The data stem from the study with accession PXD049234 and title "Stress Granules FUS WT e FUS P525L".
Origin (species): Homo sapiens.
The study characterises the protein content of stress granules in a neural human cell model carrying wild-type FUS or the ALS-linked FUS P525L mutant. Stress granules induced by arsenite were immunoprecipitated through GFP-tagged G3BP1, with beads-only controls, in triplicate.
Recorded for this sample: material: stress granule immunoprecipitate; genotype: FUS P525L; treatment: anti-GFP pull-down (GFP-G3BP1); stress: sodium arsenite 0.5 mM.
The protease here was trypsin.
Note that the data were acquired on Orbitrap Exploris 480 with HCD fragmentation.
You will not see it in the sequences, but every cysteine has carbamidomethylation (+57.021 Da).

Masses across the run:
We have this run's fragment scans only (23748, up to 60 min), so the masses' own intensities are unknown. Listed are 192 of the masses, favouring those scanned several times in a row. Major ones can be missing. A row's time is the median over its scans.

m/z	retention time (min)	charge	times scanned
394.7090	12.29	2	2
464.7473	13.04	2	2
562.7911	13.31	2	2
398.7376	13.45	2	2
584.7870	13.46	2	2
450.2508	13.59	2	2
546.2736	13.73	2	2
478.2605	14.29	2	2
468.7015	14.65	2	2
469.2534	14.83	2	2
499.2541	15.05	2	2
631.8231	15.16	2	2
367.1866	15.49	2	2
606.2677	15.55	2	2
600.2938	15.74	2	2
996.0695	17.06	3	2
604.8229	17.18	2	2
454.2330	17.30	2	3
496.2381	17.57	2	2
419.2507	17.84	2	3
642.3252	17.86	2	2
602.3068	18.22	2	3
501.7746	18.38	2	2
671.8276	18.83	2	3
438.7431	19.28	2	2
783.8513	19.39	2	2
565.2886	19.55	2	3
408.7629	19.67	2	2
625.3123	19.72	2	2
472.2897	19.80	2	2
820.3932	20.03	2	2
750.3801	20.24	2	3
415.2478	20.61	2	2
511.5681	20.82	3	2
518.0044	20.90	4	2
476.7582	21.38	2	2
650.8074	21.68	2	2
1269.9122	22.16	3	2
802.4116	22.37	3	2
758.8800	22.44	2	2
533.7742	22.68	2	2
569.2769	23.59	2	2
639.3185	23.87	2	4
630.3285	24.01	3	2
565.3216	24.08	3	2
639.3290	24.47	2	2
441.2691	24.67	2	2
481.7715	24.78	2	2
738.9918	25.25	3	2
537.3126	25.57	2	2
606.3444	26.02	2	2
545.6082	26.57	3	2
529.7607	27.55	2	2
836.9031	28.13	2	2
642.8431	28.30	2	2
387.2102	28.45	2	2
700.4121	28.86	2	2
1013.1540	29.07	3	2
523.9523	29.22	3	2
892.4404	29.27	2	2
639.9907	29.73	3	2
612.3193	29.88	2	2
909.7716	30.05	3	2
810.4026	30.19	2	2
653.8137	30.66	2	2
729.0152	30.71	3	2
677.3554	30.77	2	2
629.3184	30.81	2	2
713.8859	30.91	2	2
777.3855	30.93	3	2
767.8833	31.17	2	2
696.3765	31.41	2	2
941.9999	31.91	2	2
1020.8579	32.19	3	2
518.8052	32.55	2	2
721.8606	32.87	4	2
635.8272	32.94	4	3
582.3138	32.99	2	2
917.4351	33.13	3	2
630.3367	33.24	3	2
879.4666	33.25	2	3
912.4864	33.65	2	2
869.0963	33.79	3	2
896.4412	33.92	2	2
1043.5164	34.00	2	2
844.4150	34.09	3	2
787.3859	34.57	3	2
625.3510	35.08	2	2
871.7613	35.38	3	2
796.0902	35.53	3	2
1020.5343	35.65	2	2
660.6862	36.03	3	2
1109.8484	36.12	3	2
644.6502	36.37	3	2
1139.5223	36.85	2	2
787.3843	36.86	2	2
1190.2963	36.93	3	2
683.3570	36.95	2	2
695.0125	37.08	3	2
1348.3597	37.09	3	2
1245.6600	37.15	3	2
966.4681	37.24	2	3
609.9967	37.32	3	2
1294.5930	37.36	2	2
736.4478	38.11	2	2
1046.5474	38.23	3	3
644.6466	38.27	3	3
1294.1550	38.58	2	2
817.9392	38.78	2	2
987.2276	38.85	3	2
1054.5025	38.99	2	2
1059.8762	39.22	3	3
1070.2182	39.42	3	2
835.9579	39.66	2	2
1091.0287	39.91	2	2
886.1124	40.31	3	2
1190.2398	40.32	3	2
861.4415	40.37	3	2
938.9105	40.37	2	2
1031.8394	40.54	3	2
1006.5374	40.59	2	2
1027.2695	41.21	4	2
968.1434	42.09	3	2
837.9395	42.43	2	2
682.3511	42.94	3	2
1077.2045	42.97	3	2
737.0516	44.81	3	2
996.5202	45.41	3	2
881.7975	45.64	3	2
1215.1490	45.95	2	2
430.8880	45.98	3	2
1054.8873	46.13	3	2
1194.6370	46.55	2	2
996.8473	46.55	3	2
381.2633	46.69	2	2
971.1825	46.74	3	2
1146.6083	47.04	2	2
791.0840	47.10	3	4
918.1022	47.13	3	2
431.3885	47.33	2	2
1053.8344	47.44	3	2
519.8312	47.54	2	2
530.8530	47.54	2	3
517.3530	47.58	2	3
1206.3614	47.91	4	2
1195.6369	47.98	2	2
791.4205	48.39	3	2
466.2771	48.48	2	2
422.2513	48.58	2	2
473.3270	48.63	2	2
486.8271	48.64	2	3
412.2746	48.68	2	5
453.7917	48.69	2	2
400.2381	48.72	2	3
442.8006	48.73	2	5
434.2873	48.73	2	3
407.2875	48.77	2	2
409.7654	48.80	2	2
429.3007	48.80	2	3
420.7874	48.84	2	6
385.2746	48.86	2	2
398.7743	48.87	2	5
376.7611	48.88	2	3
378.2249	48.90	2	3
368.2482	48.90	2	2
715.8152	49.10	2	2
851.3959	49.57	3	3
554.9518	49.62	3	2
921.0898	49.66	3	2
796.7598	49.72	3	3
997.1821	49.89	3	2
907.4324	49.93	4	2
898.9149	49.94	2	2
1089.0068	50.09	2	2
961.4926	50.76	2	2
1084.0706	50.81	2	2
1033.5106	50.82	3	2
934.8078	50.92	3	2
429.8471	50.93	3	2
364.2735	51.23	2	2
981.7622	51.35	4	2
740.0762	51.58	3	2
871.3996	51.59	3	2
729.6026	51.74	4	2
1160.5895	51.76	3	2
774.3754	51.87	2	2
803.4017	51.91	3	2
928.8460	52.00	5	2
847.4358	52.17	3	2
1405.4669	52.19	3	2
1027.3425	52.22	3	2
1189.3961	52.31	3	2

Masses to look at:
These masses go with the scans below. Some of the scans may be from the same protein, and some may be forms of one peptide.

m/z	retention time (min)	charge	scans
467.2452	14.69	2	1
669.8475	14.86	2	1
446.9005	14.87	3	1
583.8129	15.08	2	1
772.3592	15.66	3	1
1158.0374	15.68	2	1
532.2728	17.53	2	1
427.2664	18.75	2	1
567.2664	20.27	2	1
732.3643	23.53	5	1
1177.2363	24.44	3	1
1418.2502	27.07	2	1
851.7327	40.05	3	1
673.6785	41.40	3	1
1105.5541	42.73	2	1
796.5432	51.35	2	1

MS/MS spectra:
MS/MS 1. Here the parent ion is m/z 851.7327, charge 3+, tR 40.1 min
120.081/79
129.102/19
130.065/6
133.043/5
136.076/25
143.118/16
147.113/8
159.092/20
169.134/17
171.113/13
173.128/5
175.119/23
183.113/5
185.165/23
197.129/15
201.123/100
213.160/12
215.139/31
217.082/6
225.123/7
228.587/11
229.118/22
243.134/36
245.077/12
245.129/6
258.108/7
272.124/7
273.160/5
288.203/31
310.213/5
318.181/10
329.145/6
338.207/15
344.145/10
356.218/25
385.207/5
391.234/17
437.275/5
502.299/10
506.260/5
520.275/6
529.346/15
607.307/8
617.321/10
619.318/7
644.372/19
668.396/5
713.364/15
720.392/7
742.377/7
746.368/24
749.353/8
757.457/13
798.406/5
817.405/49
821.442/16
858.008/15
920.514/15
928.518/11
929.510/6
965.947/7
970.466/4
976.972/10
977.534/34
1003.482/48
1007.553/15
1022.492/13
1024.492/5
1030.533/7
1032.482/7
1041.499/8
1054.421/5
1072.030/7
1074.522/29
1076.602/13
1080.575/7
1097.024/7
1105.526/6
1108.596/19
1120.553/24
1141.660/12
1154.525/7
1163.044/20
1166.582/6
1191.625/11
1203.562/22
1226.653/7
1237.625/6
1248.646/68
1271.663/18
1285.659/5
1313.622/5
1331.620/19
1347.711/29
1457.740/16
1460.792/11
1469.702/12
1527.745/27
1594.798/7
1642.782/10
Assignments:
175.119 y1 +R
529.346 y4 +LLQ
644.372 y5 +D
757.457 y6 +I
920.514 y7 +Y
1007.553 y8 +S
1108.596 y9 +T
1271.663 y10 +Y
1457.740 y11 +W
1594.798 y12 +H
976.972 y15^2+ +TQE
1105.526 y17^2+ +EQ
1163.044 y18^2+ +D
229.118 b2 +DI
344.145 b3 +D
1097.024 y17-17^2+
1154.525 y18-17^2+
201.123 a2
136.076 imm(Y)
159.092 imm(W)
Putative peptide: DIDEQTQEHWYTSYIDLLQR, 98%
Looks chimeric with: EILVGDVGVTITDPFK (2+), giving y1 147.113, b2 243.134, b3 356.218, y3 391.234, y4 506.260, y5 607.307, y6 720.392, y7 821.442, y9 977.534, y10 1076.602, y11 1191.625, y12 1248.646, y13 1347.711, y14 1460.792

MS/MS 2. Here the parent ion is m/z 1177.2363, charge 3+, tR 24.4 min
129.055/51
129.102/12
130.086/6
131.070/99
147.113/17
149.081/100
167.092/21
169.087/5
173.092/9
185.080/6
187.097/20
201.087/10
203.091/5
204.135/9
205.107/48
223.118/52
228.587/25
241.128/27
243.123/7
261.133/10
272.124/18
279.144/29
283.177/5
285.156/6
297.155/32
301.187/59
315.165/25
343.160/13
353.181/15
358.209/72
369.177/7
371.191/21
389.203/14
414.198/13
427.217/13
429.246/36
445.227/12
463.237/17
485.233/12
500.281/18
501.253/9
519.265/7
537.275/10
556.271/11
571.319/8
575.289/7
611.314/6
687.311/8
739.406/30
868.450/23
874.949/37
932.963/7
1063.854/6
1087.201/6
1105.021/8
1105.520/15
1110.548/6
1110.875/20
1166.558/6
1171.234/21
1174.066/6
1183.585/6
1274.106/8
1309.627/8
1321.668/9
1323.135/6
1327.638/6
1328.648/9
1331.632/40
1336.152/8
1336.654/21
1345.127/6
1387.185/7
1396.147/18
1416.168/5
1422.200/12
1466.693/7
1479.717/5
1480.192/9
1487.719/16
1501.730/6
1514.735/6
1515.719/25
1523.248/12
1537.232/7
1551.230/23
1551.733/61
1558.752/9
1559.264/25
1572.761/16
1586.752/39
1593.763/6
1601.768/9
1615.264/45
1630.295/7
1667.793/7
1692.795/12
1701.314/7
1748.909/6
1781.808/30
Assignments:
147.113 y1 +K
204.135 y2 +G
301.187 y3 +P
358.209 y4 +G
429.246 y5 +A
500.281 y6 +A
571.319 y7 +A
739.406 y9 +PA
868.450 y10 +E
1321.668 y14
1748.909 y18
874.949 y18^2+
1174.066 y24^2+
1336.152 y27^2+ +PAR
1422.200 y29^2+ +AT
1487.719 y30^2+ +M
1523.248 y31^2+ +A
1558.752 y32^2+ +A
1110.548 y35^3+ +AAA
201.087 b2 +AE
272.124 b3 +A
343.160 b4 +A
414.198 b5 +A
485.233 b6 +A
556.271 b7 +A
687.311 b8 +M
1183.585 b13
1466.693 b16 +PGE
1781.808 b19 +AED
1105.021 b23^2+
1274.106 b26^2+ +PLQ
1331.632 b27^2+ +D
1396.147 b28^2+ +E
1480.192 b30^2+ +PA
1515.719 b31^2+ +A
1551.230 b32^2+ +A
1586.752 b33^2+ +A
1615.264 b34^2+ +G
129.102 y1-18
130.086 y1-17
283.177 y3-18
1327.638 y27-17^2+
1514.735 y31-17^2+
1166.558 b13-17
173.092 a2
315.165 a4
1171.234 p-18^3+
285.156 internal AAAA
297.155 internal AAGP
369.177 internal EPAA
1105.520 b23^2+ 13C
1110.875 y35^3+ 13C
1336.654 y27^2+ 13C
1551.733 b32^2+ 13C
1559.264 y32^2+ 13C
Putative peptide: AEAAAAAMATPARPGEAEDAAERPLQDEPAAAAGPGK, 99%

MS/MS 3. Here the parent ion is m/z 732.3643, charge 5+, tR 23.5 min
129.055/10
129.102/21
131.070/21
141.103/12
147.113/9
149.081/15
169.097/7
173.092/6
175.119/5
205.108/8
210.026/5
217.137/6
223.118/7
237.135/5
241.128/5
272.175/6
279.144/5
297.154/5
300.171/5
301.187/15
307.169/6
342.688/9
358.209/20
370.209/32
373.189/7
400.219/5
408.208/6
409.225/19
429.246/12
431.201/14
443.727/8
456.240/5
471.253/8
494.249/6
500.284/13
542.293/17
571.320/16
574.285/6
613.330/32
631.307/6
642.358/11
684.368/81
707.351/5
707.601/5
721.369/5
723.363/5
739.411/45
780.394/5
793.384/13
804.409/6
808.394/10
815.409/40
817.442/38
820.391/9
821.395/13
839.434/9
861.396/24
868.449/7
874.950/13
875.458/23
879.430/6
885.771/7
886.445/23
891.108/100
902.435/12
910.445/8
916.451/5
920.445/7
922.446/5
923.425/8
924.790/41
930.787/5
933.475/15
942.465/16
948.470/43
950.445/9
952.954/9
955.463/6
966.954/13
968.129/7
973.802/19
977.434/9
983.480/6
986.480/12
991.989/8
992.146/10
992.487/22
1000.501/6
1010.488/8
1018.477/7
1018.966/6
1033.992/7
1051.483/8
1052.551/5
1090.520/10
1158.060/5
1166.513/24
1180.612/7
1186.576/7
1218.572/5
Compared with scan 2, the neutral mass is about 128.10 Da heavier. The peaks in common include that scan's y3, y4, y5, y6, y7, y9, y10 and y18^2+. Shifted by that mass: that scan's b3 to 400.219 (b4 here), b4 to 471.253 (b5 here), b5 to 542.293 (b6 here), b6 to 613.330 (b7 here), b7 to 684.368 (b8 here).
Assignments:
147.113 y1 +K
301.187 y3 +PG
358.209 y4 +G
429.246 y5 +A
500.284 y6 +A
571.320 y7 +A
642.358 y8 +A
739.411 y9 +P
370.209 y9^2+
868.449 y10 +E
983.480 y11 +D
839.434 y17^2+
874.950 y18^2+ +A
891.108 y27^3+
924.790 y28^3+ +T
948.470 y29^3+ +A
992.146 y30^3+ +M
400.219 b4
471.253 b5 +A
542.293 b6 +A
613.330 b7 +A
307.169 b7^2+
684.368 b8 +A
342.688 b8^2+
815.409 b9 +M
408.208 b9^2+
886.445 b10 +A
443.727 b10^2+
494.249 b11^2+ +T
955.463 b20^2+
930.787 b28^3+
973.802 b29^3+ +E
129.102 y1-18
141.103 internal PA-28
169.097 internal PA
173.092 internal AT
297.154 internal AAGP
875.458 y18^2+ 13C
992.487 y30^3+ 13C
Putative peptide: KAEAAAAAMATPARPGEAEDAAERPLQDEPAAAAGPGK, 99%

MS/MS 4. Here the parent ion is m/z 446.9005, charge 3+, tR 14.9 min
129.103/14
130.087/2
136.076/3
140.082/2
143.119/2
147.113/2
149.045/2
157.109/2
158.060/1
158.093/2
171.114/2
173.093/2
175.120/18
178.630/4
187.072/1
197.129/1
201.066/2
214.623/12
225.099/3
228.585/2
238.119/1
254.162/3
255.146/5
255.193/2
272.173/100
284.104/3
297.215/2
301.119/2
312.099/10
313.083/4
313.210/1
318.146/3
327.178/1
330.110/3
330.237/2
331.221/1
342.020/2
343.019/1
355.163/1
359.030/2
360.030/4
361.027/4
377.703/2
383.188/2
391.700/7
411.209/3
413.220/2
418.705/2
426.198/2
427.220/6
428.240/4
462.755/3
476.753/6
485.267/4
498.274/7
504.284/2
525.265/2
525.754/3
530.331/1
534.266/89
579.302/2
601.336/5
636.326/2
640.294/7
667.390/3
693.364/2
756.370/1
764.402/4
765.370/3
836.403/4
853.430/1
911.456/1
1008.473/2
Assignments:
175.120 y1 +R
272.173 y2 +P
911.456 y9
313.210 b2 +RR
157.109 b2^2+
428.240 b3 +D
214.623 b3^2+
327.178 b6^2+ +PAG
391.700 b7^2+ +E
853.430 b8 +A
427.220 b8^2+
476.753 b9^2+ +V
534.266 b10^2+ +D
158.093 y1-17
254.162 y2-18
255.146 y2-17
1008.473 y10-18
411.209 b3-17
579.302 b5-17
636.326 b6-17
765.370 b7-17
383.188 b7-17^2+
836.403 b8-17
418.705 b8-17^2+
525.265 b10-18^2+
525.754 b10-17^2+
143.119 internal AV-28
171.114 internal AV
187.072 internal GE
355.163 internal PAGE
426.198 internal PAGEA
Putative peptide: RRDPAGEAVDPR, 99%

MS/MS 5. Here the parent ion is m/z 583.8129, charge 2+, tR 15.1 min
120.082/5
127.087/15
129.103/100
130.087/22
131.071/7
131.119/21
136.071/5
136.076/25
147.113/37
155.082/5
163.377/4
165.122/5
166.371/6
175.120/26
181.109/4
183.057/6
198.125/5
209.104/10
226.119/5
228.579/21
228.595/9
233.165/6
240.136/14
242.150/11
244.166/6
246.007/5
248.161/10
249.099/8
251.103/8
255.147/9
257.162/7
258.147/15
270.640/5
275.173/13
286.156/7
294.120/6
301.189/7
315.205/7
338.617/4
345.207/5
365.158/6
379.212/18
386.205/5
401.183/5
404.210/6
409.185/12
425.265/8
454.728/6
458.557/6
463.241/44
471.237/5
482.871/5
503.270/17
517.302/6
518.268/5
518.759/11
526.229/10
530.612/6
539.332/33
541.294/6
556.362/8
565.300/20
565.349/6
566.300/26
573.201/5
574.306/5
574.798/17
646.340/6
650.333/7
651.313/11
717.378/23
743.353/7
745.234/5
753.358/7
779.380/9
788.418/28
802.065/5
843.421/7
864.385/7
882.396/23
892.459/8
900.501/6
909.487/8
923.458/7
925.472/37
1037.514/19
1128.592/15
Assignments:
147.113 y1 +K
275.173 y2 +Q
404.210 y3 +E
517.302 y4 +L
646.340 y5 +E
717.378 y6 +A
788.418 y7 +A
925.472 y8 +H
463.241 y8^2+
242.150 b2 +LQ
379.212 b3 +H
650.333 b6 +AAE
892.459 b8 +LE
129.103 y1-18
130.087 y1-17
257.162 y2-18
258.147 y2-17
386.205 y3-18
454.728 y8-17^2+
518.268 y9-18^2+
518.759 y9-17^2+
503.270 b5-18
574.798 p-18^2+
409.185 internal HAAE
Putative peptide: LQHAAELEQK, 99%

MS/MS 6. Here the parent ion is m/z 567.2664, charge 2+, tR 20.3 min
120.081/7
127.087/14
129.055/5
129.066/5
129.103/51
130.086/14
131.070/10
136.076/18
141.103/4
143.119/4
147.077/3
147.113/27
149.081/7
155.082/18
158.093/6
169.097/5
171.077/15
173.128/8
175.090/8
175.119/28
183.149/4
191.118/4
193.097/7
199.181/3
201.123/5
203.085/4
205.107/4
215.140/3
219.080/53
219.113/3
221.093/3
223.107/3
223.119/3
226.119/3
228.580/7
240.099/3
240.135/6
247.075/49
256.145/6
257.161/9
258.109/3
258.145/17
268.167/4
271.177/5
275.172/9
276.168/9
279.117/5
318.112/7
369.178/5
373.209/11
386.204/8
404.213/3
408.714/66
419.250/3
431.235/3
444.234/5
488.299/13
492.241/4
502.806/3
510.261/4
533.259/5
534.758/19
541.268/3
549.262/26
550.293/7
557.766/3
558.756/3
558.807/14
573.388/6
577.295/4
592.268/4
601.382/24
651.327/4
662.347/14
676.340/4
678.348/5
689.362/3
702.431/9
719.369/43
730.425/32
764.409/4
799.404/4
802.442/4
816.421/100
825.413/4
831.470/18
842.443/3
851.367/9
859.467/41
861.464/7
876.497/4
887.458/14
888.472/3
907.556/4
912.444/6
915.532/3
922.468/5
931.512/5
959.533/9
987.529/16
Assignments:
175.119 y1 +R
276.168 y2 +T
492.241 y4 +SE
549.262 y5 +G
662.347 y6 +L
719.369 y7 +G
816.421 y8 +P
408.714 y8^2+
887.458 y9 +A
444.234 y9^2+
247.075 b2 +DM
318.112 b3 +A
158.093 y1-17
219.080 a2
558.756 p-17^2+
226.119 internal APG
240.135 internal LGS-18
258.145 internal LGS
268.167 internal PGL
Putative peptide: DMAPGLGSETR, 99%
Looks chimeric with: RAFLIEEQK (2+), giving y1 147.113, y2 275.172, y3 404.213, b4 488.299, y4 533.259, b5 601.382, b6 730.425, b7 859.467, b8 987.529

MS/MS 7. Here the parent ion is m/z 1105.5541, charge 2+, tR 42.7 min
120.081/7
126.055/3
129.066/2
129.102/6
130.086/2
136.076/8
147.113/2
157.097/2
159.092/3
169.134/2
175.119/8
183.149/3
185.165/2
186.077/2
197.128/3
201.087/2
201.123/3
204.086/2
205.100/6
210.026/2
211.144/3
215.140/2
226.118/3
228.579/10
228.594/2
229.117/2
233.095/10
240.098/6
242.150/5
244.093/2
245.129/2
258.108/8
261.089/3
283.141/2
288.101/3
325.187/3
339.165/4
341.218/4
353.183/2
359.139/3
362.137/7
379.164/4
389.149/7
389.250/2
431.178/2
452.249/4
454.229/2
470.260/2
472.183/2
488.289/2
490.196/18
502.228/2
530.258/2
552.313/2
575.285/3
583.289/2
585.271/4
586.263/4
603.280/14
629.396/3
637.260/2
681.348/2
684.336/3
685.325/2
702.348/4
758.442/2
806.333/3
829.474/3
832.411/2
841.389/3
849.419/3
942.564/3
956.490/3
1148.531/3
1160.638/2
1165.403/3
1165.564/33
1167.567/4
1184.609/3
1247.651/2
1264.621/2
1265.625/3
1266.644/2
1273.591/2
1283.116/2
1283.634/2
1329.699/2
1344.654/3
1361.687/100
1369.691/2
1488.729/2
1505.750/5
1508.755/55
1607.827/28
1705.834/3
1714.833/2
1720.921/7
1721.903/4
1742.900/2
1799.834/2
Assignments:
175.119 y1 +R
389.250 y3 +LT
552.313 y4 +Y
841.389 y6 +CE
1165.564 y9 +PNI
583.289 y9^2+
1361.687 y11 +PV
1508.755 y12 +F
1607.827 y13 +V
1720.921 y14 +I
233.095 b2 +TM
362.137 b3 +E
490.196 b4 +Q
603.280 b5 +I
702.348 b6 +V
849.419 b7 +F
1148.531 y9-17
1344.654 y11-17
472.183 b4-18
585.271 b5-18
684.336 b6-18
685.325 b6-17
205.100 a2
575.285 a5
169.134 internal PV-28
197.128 internal PV
215.140 internal LT
240.098 internal EQ-18
242.150 internal QI
245.129 internal FP
258.108 internal EQ
261.089 internal ME
325.187 internal PNI
341.218 internal QIV
389.149 internal MEQ
470.260 internal EQIV
488.289 internal QIVF
120.081 imm(F)
136.076 imm(Y)
Putative peptide: TMEQIVFPVPNICEYLTR, 99%

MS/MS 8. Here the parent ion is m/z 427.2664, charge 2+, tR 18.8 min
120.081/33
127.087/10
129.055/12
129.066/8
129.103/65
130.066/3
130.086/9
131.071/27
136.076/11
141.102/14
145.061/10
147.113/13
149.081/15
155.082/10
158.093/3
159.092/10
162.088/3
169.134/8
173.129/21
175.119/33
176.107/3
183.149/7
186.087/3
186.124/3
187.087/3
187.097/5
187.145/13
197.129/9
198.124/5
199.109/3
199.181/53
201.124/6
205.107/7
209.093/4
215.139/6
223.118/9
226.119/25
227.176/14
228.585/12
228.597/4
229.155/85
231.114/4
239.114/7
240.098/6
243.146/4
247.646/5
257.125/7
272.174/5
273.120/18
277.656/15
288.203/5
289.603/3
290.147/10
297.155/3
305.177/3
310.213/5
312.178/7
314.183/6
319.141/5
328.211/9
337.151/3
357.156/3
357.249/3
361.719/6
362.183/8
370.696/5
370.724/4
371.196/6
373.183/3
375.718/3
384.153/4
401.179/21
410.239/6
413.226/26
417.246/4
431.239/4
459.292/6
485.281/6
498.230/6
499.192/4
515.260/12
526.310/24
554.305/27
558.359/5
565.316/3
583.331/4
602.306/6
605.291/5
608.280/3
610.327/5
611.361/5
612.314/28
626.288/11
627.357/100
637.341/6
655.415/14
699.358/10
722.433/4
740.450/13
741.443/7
Assignments:
175.119 y1 +R
312.178 y2 +H
413.226 y3 +T
526.310 y4 +L
627.357 y5 +T
314.183 y5^2+
370.724 y6^2+ +L
227.176 b2 +LL
158.093 y1-17
610.327 y5-17
305.177 y5-18^2+
722.433 y6-18
361.719 y6-18^2+
310.213 b3-18
199.181 a2
Putative peptide: LLTLTHR, 99%

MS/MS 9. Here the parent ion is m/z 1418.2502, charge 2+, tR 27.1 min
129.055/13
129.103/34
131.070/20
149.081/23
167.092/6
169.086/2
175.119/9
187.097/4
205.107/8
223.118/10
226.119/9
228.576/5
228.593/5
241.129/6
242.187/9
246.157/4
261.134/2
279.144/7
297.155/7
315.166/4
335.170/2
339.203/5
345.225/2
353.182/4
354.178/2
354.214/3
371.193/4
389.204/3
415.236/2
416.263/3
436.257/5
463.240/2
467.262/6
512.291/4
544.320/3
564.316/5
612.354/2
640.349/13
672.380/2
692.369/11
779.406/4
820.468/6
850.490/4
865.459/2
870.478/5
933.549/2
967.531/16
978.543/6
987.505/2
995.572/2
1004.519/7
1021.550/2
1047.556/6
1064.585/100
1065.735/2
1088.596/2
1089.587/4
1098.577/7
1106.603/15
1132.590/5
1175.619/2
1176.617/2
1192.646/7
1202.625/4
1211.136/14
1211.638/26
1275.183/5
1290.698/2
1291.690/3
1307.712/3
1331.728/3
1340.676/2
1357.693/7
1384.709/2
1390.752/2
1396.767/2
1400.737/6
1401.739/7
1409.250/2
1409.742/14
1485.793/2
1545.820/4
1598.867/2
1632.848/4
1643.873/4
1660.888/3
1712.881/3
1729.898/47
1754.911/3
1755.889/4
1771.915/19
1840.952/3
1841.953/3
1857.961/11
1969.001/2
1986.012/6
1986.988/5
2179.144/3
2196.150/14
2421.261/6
Assignments:
175.119 y1 +R
246.157 y2 +A
345.225 y3 +V
416.263 y4 +A
544.320 y5 +Q
672.380 y6 +Q
870.478 y8 +PT
967.531 y9 +P
1064.585 y10 +P
1192.646 y11 +Q
1545.820 y14 +QPQ
1632.848 y15 +S
1729.898 y16 +P
865.459 y16^2+
1857.961 y17 +Q
1986.012 y18 +Q
2196.150 y20 +PL
1098.577 y20^2+
2421.261 y22 +PQ
1211.136 y22^2+
1275.183 y23^2+ +K
1331.728 y24^2+ +L
415.236 b3 +[+42.0106]-MLK
512.291 b4 +P
640.349 b5 +Q
850.490 b7 +PL
978.543 b8 +Q
1106.603 b9 +Q
1290.698 b11 +PS
1643.873 b14 +QPQ
1771.915 b15 +Q
1047.556 y10-17
1175.619 y11-17
1712.881 y16-17
1969.001 y18-17
2179.144 y20-17
1202.625 y22-17^2+
1088.596 b9-18
1089.587 b9-17
1400.737 b12-18
612.354 a5
1409.250 p-18^2+
1409.742 p-17^2+
226.119 internal PQ
242.187 internal LK
339.203 internal QPL
354.178 internal QQP
354.214 internal KPQ
436.257 internal PQPL
467.262 internal QPLQ
564.316 internal PQPLQ
692.369 internal PQPLQQ
1176.617 y11-17 13C
1211.638 y22^2+ 13C
1401.739 b12-18 13C
Putative peptide: [+42.0106]-MLKPQPLQQPSQPQQPPPTQQAVAR, 99%

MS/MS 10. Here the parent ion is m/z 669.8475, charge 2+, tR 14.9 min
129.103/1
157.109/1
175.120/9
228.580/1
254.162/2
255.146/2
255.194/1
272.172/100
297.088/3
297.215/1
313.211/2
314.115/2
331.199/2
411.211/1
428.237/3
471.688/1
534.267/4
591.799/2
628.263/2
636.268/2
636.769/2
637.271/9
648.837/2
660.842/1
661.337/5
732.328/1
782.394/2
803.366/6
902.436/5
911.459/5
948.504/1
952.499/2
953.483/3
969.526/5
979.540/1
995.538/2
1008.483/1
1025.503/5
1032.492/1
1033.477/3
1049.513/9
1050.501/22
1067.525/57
The same neutral mass as scan 4, in a different charge state and at about the same time. Shared peaks include that scan's b2, b3, b10^2+, y1, y2 and y9.
Assignments:
175.120 y1 +R
272.172 y2 +P
911.459 y9
591.799 y11^2+ +RD
313.211 b2 +RR
428.237 b3 +D
782.394 b7
952.499 b9 +AV
1067.525 b10 +D
534.267 b10^2+
157.109 y1-18
254.162 y2-18
255.146 y2-17
1008.483 y10-18
411.211 b3-17
1049.513 b10-18
1050.501 b10-17
660.842 p-18^2+
661.337 p-17^2+
Putative peptide: RRDPAGEAVDPR, 99%

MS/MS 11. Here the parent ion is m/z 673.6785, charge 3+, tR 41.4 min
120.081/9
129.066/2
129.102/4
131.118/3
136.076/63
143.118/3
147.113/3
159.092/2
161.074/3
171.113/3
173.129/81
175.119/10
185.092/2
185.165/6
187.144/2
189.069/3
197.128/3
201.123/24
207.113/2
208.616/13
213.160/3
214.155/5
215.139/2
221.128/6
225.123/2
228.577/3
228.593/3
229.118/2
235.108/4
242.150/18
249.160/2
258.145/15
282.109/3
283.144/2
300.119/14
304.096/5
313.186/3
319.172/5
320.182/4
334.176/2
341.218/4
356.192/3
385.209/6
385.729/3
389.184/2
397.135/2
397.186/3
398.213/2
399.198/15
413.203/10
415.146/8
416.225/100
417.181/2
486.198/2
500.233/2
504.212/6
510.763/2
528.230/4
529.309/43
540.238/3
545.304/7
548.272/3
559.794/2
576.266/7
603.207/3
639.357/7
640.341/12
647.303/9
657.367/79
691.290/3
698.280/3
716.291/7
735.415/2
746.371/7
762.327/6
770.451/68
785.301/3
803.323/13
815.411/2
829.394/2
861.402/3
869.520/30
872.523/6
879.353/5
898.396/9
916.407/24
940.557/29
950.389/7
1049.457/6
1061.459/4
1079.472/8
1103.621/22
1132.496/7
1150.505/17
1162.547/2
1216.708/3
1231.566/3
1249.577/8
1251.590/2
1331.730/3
Assignments:
175.119 y1 +R
319.172 y3 +GS
416.225 y4 +P
208.616 y4^2+
529.309 y5 +I
657.367 y6 +Q
770.451 y7 +I
385.729 y7^2+
869.520 y8 +V
940.557 y9 +A
1103.621 y10 +Y
1216.708 y11 +I
1331.730 y12 +D
201.123 b2 +SI
258.145 b3 +G
389.184 b4 +M
504.212 b5 +D
803.323 b8 +PSD
916.407 b9 +I
1079.472 b10 +Y
1150.505 b11 +A
1249.577 b12 +V
398.213 y4-18
399.198 y4-17
639.357 y6-18
640.341 y6-17
320.182 y6-18^2+
486.198 b5-18
898.396 b9-18
1061.459 b10-18
1132.496 b11-18
1231.566 b12-18
173.129 a2
143.118 internal IG-28
161.074 internal GM-28
171.113 internal IG
185.092 internal PS
185.165 internal VI-28
189.069 internal GM
207.113 internal YA-28
213.160 internal VI
214.155 internal IQ-28
229.118 internal DI
235.108 internal YA
242.150 internal IQ
282.109 internal DPS-18
300.119 internal DPS
304.096 internal GMD
334.176 internal YAV
341.218 internal VIQ
413.203 internal PSDI
415.146 internal DPSD
417.181 internal IGMD
576.266 internal PSDIY
647.303 internal PSDIYA
136.076 imm(Y)
Putative peptide: SIGMDPSDIYAVIQIPGSR, 99%

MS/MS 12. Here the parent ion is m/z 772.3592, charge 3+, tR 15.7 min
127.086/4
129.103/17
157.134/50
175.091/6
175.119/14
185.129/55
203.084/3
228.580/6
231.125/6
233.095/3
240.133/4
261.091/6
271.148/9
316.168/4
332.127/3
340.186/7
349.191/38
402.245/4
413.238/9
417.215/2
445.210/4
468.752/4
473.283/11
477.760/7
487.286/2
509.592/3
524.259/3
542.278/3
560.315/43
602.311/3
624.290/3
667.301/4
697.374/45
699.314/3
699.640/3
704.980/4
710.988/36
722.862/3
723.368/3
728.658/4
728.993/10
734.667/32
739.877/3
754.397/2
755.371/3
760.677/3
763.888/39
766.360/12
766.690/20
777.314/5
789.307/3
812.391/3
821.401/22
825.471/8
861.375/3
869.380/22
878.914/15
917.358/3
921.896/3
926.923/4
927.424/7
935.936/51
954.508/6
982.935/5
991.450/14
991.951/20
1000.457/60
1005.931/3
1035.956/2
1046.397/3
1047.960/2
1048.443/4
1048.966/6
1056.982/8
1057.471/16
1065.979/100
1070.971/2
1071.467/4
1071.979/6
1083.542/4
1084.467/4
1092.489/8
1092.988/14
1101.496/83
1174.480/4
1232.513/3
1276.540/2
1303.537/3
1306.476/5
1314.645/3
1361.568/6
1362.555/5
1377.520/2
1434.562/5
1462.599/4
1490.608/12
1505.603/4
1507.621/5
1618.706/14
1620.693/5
Assignments:
175.119 y1 +R
402.245 y3 +VQ
473.283 y4 +A
560.315 y5 +S
697.374 y6 +H
349.191 y6^2+
825.471 y7 +K
413.238 y7^2+
954.508 y8 +E
477.760 y8^2+
1083.542 y9 +E
542.278 y9^2+
763.888 y13^2+
821.401 y14^2+ +D
878.914 y15^2+ +D
935.936 y16^2+ +N
1000.457 y17^2+ +E
1065.979 y18^2+ +M
710.988 y18^3+
1101.496 y19^2+ +A
734.667 y19^3+
185.129 b2 +IA
316.168 b3 +M
445.210 b4 +E
789.307 b7 +NDD
1232.513 b11
1361.568 b12 +E
1490.608 b13 +E
1618.706 b14 +K
921.896 b16^2+ +HS
1070.971 b19^2+ +AVQ
340.186 y6-18^2+
468.752 y8-18^2+
755.371 y13-17^2+
812.391 y14-18^2+
926.923 y16-18^2+
927.424 y16-17^2+
991.450 y17-18^2+
991.951 y17-17^2+
1056.982 y18-18^2+
1057.471 y18-17^2+
1092.489 y19-18^2+
1092.988 y19-17^2+
869.380 b15-18^2+
157.134 a2
417.215 a4
766.360 p-18^3+
766.690 p-17^3+
175.091 internal AM-28
203.084 internal AM
233.095 internal ME-28
261.091 internal ME
332.127 internal AME
1071.467 b19^2+ 13C
Putative peptide: IAMENDDGRTEEEKHSAVQR, 99%

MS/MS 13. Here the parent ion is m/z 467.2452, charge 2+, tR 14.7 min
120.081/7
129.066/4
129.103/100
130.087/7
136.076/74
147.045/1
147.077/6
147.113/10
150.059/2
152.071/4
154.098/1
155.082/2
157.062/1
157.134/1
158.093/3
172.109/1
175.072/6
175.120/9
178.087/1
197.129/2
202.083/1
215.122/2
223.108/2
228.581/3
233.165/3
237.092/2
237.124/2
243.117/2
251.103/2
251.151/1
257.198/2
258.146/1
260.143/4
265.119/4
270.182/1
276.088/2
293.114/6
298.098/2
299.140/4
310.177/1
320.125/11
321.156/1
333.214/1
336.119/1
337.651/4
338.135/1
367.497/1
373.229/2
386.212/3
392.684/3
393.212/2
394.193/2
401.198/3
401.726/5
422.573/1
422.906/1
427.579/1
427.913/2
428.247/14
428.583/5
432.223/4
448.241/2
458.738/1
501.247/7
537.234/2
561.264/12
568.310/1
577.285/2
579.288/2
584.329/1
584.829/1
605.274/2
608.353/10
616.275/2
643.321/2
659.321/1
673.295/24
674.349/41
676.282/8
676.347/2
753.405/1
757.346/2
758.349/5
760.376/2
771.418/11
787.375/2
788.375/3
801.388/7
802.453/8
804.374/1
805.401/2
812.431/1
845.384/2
Assignments:
147.113 y1 +K
393.212 y3 +M[+15.9949]V
579.288 y4 +W
676.347 y5 +P
805.401 y6 +E
258.146 b2 +KE
787.375 b6
394.193 b6^2+
129.103 y1-18
130.087 y1-17
659.321 y5-17
788.375 y6-17
458.738 p-17^2+
Putative peptide: KEPWM[+15.9949]VK, 70%; MKLEQER, 10%; something else, 20%
More than one peptide fits the precursor and some of the fragments.

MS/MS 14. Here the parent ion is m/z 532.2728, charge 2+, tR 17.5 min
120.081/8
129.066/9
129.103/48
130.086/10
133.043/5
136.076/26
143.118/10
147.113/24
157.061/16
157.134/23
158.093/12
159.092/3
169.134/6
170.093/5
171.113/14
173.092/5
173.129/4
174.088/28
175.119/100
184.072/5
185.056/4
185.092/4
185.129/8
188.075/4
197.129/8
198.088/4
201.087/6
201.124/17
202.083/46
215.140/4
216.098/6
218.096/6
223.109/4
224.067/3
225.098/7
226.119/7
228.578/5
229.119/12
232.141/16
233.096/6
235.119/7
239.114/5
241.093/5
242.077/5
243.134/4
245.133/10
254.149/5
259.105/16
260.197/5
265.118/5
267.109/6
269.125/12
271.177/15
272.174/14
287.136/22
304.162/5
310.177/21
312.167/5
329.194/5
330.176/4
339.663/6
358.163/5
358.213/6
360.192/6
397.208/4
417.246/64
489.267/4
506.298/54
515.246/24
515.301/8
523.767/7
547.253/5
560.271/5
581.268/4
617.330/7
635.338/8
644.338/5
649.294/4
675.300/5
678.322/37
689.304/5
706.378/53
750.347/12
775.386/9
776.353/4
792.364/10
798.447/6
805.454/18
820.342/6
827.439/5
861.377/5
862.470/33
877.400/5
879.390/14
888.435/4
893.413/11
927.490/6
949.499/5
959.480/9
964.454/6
Assignments:
147.113 y1 +K
310.177 y2 +Y
506.298 y4 +PV
635.338 y5 +E
706.378 y6 +A
805.454 y7 +V
862.470 y8 +G
949.499 y9 +S
202.083 b2 +NS
259.105 b3 +G
129.103 y1-18
130.086 y1-17
489.267 y4-17
617.330 y5-18
184.072 b2-18
185.056 b2-17
241.093 b3-18
242.077 b3-17
174.088 a2
523.767 p-17^2+
360.192 internal PVY
397.208 internal VAEP
136.076 imm(Y)
Putative peptide: NSGVAEPVYK, 99%

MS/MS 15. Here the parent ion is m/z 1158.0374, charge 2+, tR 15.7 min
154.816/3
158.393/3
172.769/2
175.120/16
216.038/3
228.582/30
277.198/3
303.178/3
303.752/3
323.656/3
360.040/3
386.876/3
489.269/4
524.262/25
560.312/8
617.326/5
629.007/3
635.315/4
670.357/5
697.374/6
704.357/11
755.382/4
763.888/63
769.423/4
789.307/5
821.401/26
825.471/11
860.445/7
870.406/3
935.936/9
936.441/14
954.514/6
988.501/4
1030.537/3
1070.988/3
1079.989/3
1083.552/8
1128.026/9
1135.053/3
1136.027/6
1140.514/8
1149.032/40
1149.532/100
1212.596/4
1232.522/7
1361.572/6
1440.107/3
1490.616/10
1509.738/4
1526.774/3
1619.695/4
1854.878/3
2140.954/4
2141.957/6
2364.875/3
Same neutral mass as scan 12, in a different charge state and at about the same time. Shared peaks include scan 12's y5, y6, y7, y8, y9, y13^2+, y14^2+ and y16^2+.
Assignments:
175.120 y1 +R
303.178 y2 +Q
560.312 y5 +SAV
697.374 y6 +H
825.471 y7 +K
954.514 y8 +E
1083.552 y9 +E
1212.596 y10 +E
1526.774 y13 +GRT
763.888 y13^2+
821.401 y14^2+ +D
935.936 y16^2+ +ND
789.307 b7
1232.522 b11
1361.572 b12 +E
1490.616 b13 +E
2140.954 b19
1070.988 b19^2+
1509.738 y13-17
755.382 y13-17^2+
870.406 y15-17^2+
1149.032 p-18^2+
1149.532 p-17^2+
936.441 y16^2+ 13C
2141.957 b19 13C
Putative peptide: IAMENDDGRTEEEKHSAVQR, 99%

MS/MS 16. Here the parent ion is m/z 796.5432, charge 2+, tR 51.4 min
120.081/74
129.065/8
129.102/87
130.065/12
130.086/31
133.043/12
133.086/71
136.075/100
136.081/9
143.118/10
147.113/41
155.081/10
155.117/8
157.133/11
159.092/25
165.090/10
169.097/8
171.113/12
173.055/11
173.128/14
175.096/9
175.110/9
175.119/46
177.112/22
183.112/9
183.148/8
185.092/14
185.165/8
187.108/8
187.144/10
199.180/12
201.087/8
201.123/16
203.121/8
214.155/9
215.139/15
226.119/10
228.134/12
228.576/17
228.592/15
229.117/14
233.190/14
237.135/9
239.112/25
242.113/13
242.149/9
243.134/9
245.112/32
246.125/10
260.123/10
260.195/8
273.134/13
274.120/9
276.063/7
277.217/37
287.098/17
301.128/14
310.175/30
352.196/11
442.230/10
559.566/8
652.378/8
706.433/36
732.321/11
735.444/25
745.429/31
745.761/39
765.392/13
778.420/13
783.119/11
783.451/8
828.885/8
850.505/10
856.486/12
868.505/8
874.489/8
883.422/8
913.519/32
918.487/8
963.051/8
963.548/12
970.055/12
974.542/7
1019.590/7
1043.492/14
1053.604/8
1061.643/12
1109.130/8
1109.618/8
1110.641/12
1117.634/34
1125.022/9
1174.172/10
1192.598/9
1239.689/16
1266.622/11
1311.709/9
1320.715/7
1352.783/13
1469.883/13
Assignments: -
Putative peptide: unassigned

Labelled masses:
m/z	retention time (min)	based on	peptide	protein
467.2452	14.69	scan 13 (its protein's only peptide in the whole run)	KEPWM[+15.9949]VK (uncertain)	ZFP28 (or a close relative), if the peptide is right (rests on one peptide)
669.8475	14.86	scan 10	RRDPAGEAVDPR	ZCCHC3
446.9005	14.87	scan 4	RRDPAGEAVDPR	ZCCHC3
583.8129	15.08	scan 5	LQHAAELEQK	ITPR2
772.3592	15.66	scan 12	IAMENDDGRTEEEKHSAVQR	ATXN2L
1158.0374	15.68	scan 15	IAMENDDGRTEEEKHSAVQR	ATXN2L
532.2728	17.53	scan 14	NSGVAEPVYK	MARF1
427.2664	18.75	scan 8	LLTLTHR	MARF1
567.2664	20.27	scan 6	DMAPGLGSETR	WDR24
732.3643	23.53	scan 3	KAEAAAAAMATPARPGEAEDAAERPLQDEPAAAAGPGK	ZCCHC3
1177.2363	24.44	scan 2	AEAAAAAMATPARPGEAEDAAERPLQDEPAAAAGPGK	ZCCHC3
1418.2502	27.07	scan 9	[+42.0106]-MLKPQPLQQPSQPQQPPPTQQAVAR	ATXN2L
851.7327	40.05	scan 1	DIDEQTQEHWYTSYIDLLQR	WDR24
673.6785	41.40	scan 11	SIGMDPSDIYAVIQIPGSR	ZCCHC3
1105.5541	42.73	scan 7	TMEQIVFPVPNICEYLTR	ITPR2
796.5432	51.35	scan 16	no label	-

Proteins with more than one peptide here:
- Scans 1 and 6: 2 peptides of GATOR2 complex protein WDR24 (WDR24, Q96S15). These scans cover residues 489-499 and 667-686 of its 790 residues.
- Scans 2, 3, 4, 10 and 11: 4 peptides of Zinc finger CCHC domain-containing protein 3 (ZCCHC3, Q9NUD5). These scans cover residues 101-112, 125-162 and 192-210 of its 403 residues.
- Scans 5 and 7: 2 peptides of Inositol 1,4,5-trisphosphate-gated calcium channel ITPR2 (ITPR2, Q14571). These scans cover residues 92-101 and 2157-2174 of its 2701 residues.
- Scans 8 and 14: 2 peptides of Meiosis regulator and mRNA stability factor 1 (MARF1, Q9Y4F3). These scans cover residues 691-700 and 1167-1173 of its 1742 residues.
- Scans 9, 12 and 15: 2 peptides of Ataxin-2-like protein (ATXN2L, Q8WWM7). These scans cover residues 1-25 and 313-332 of its 1075 residues.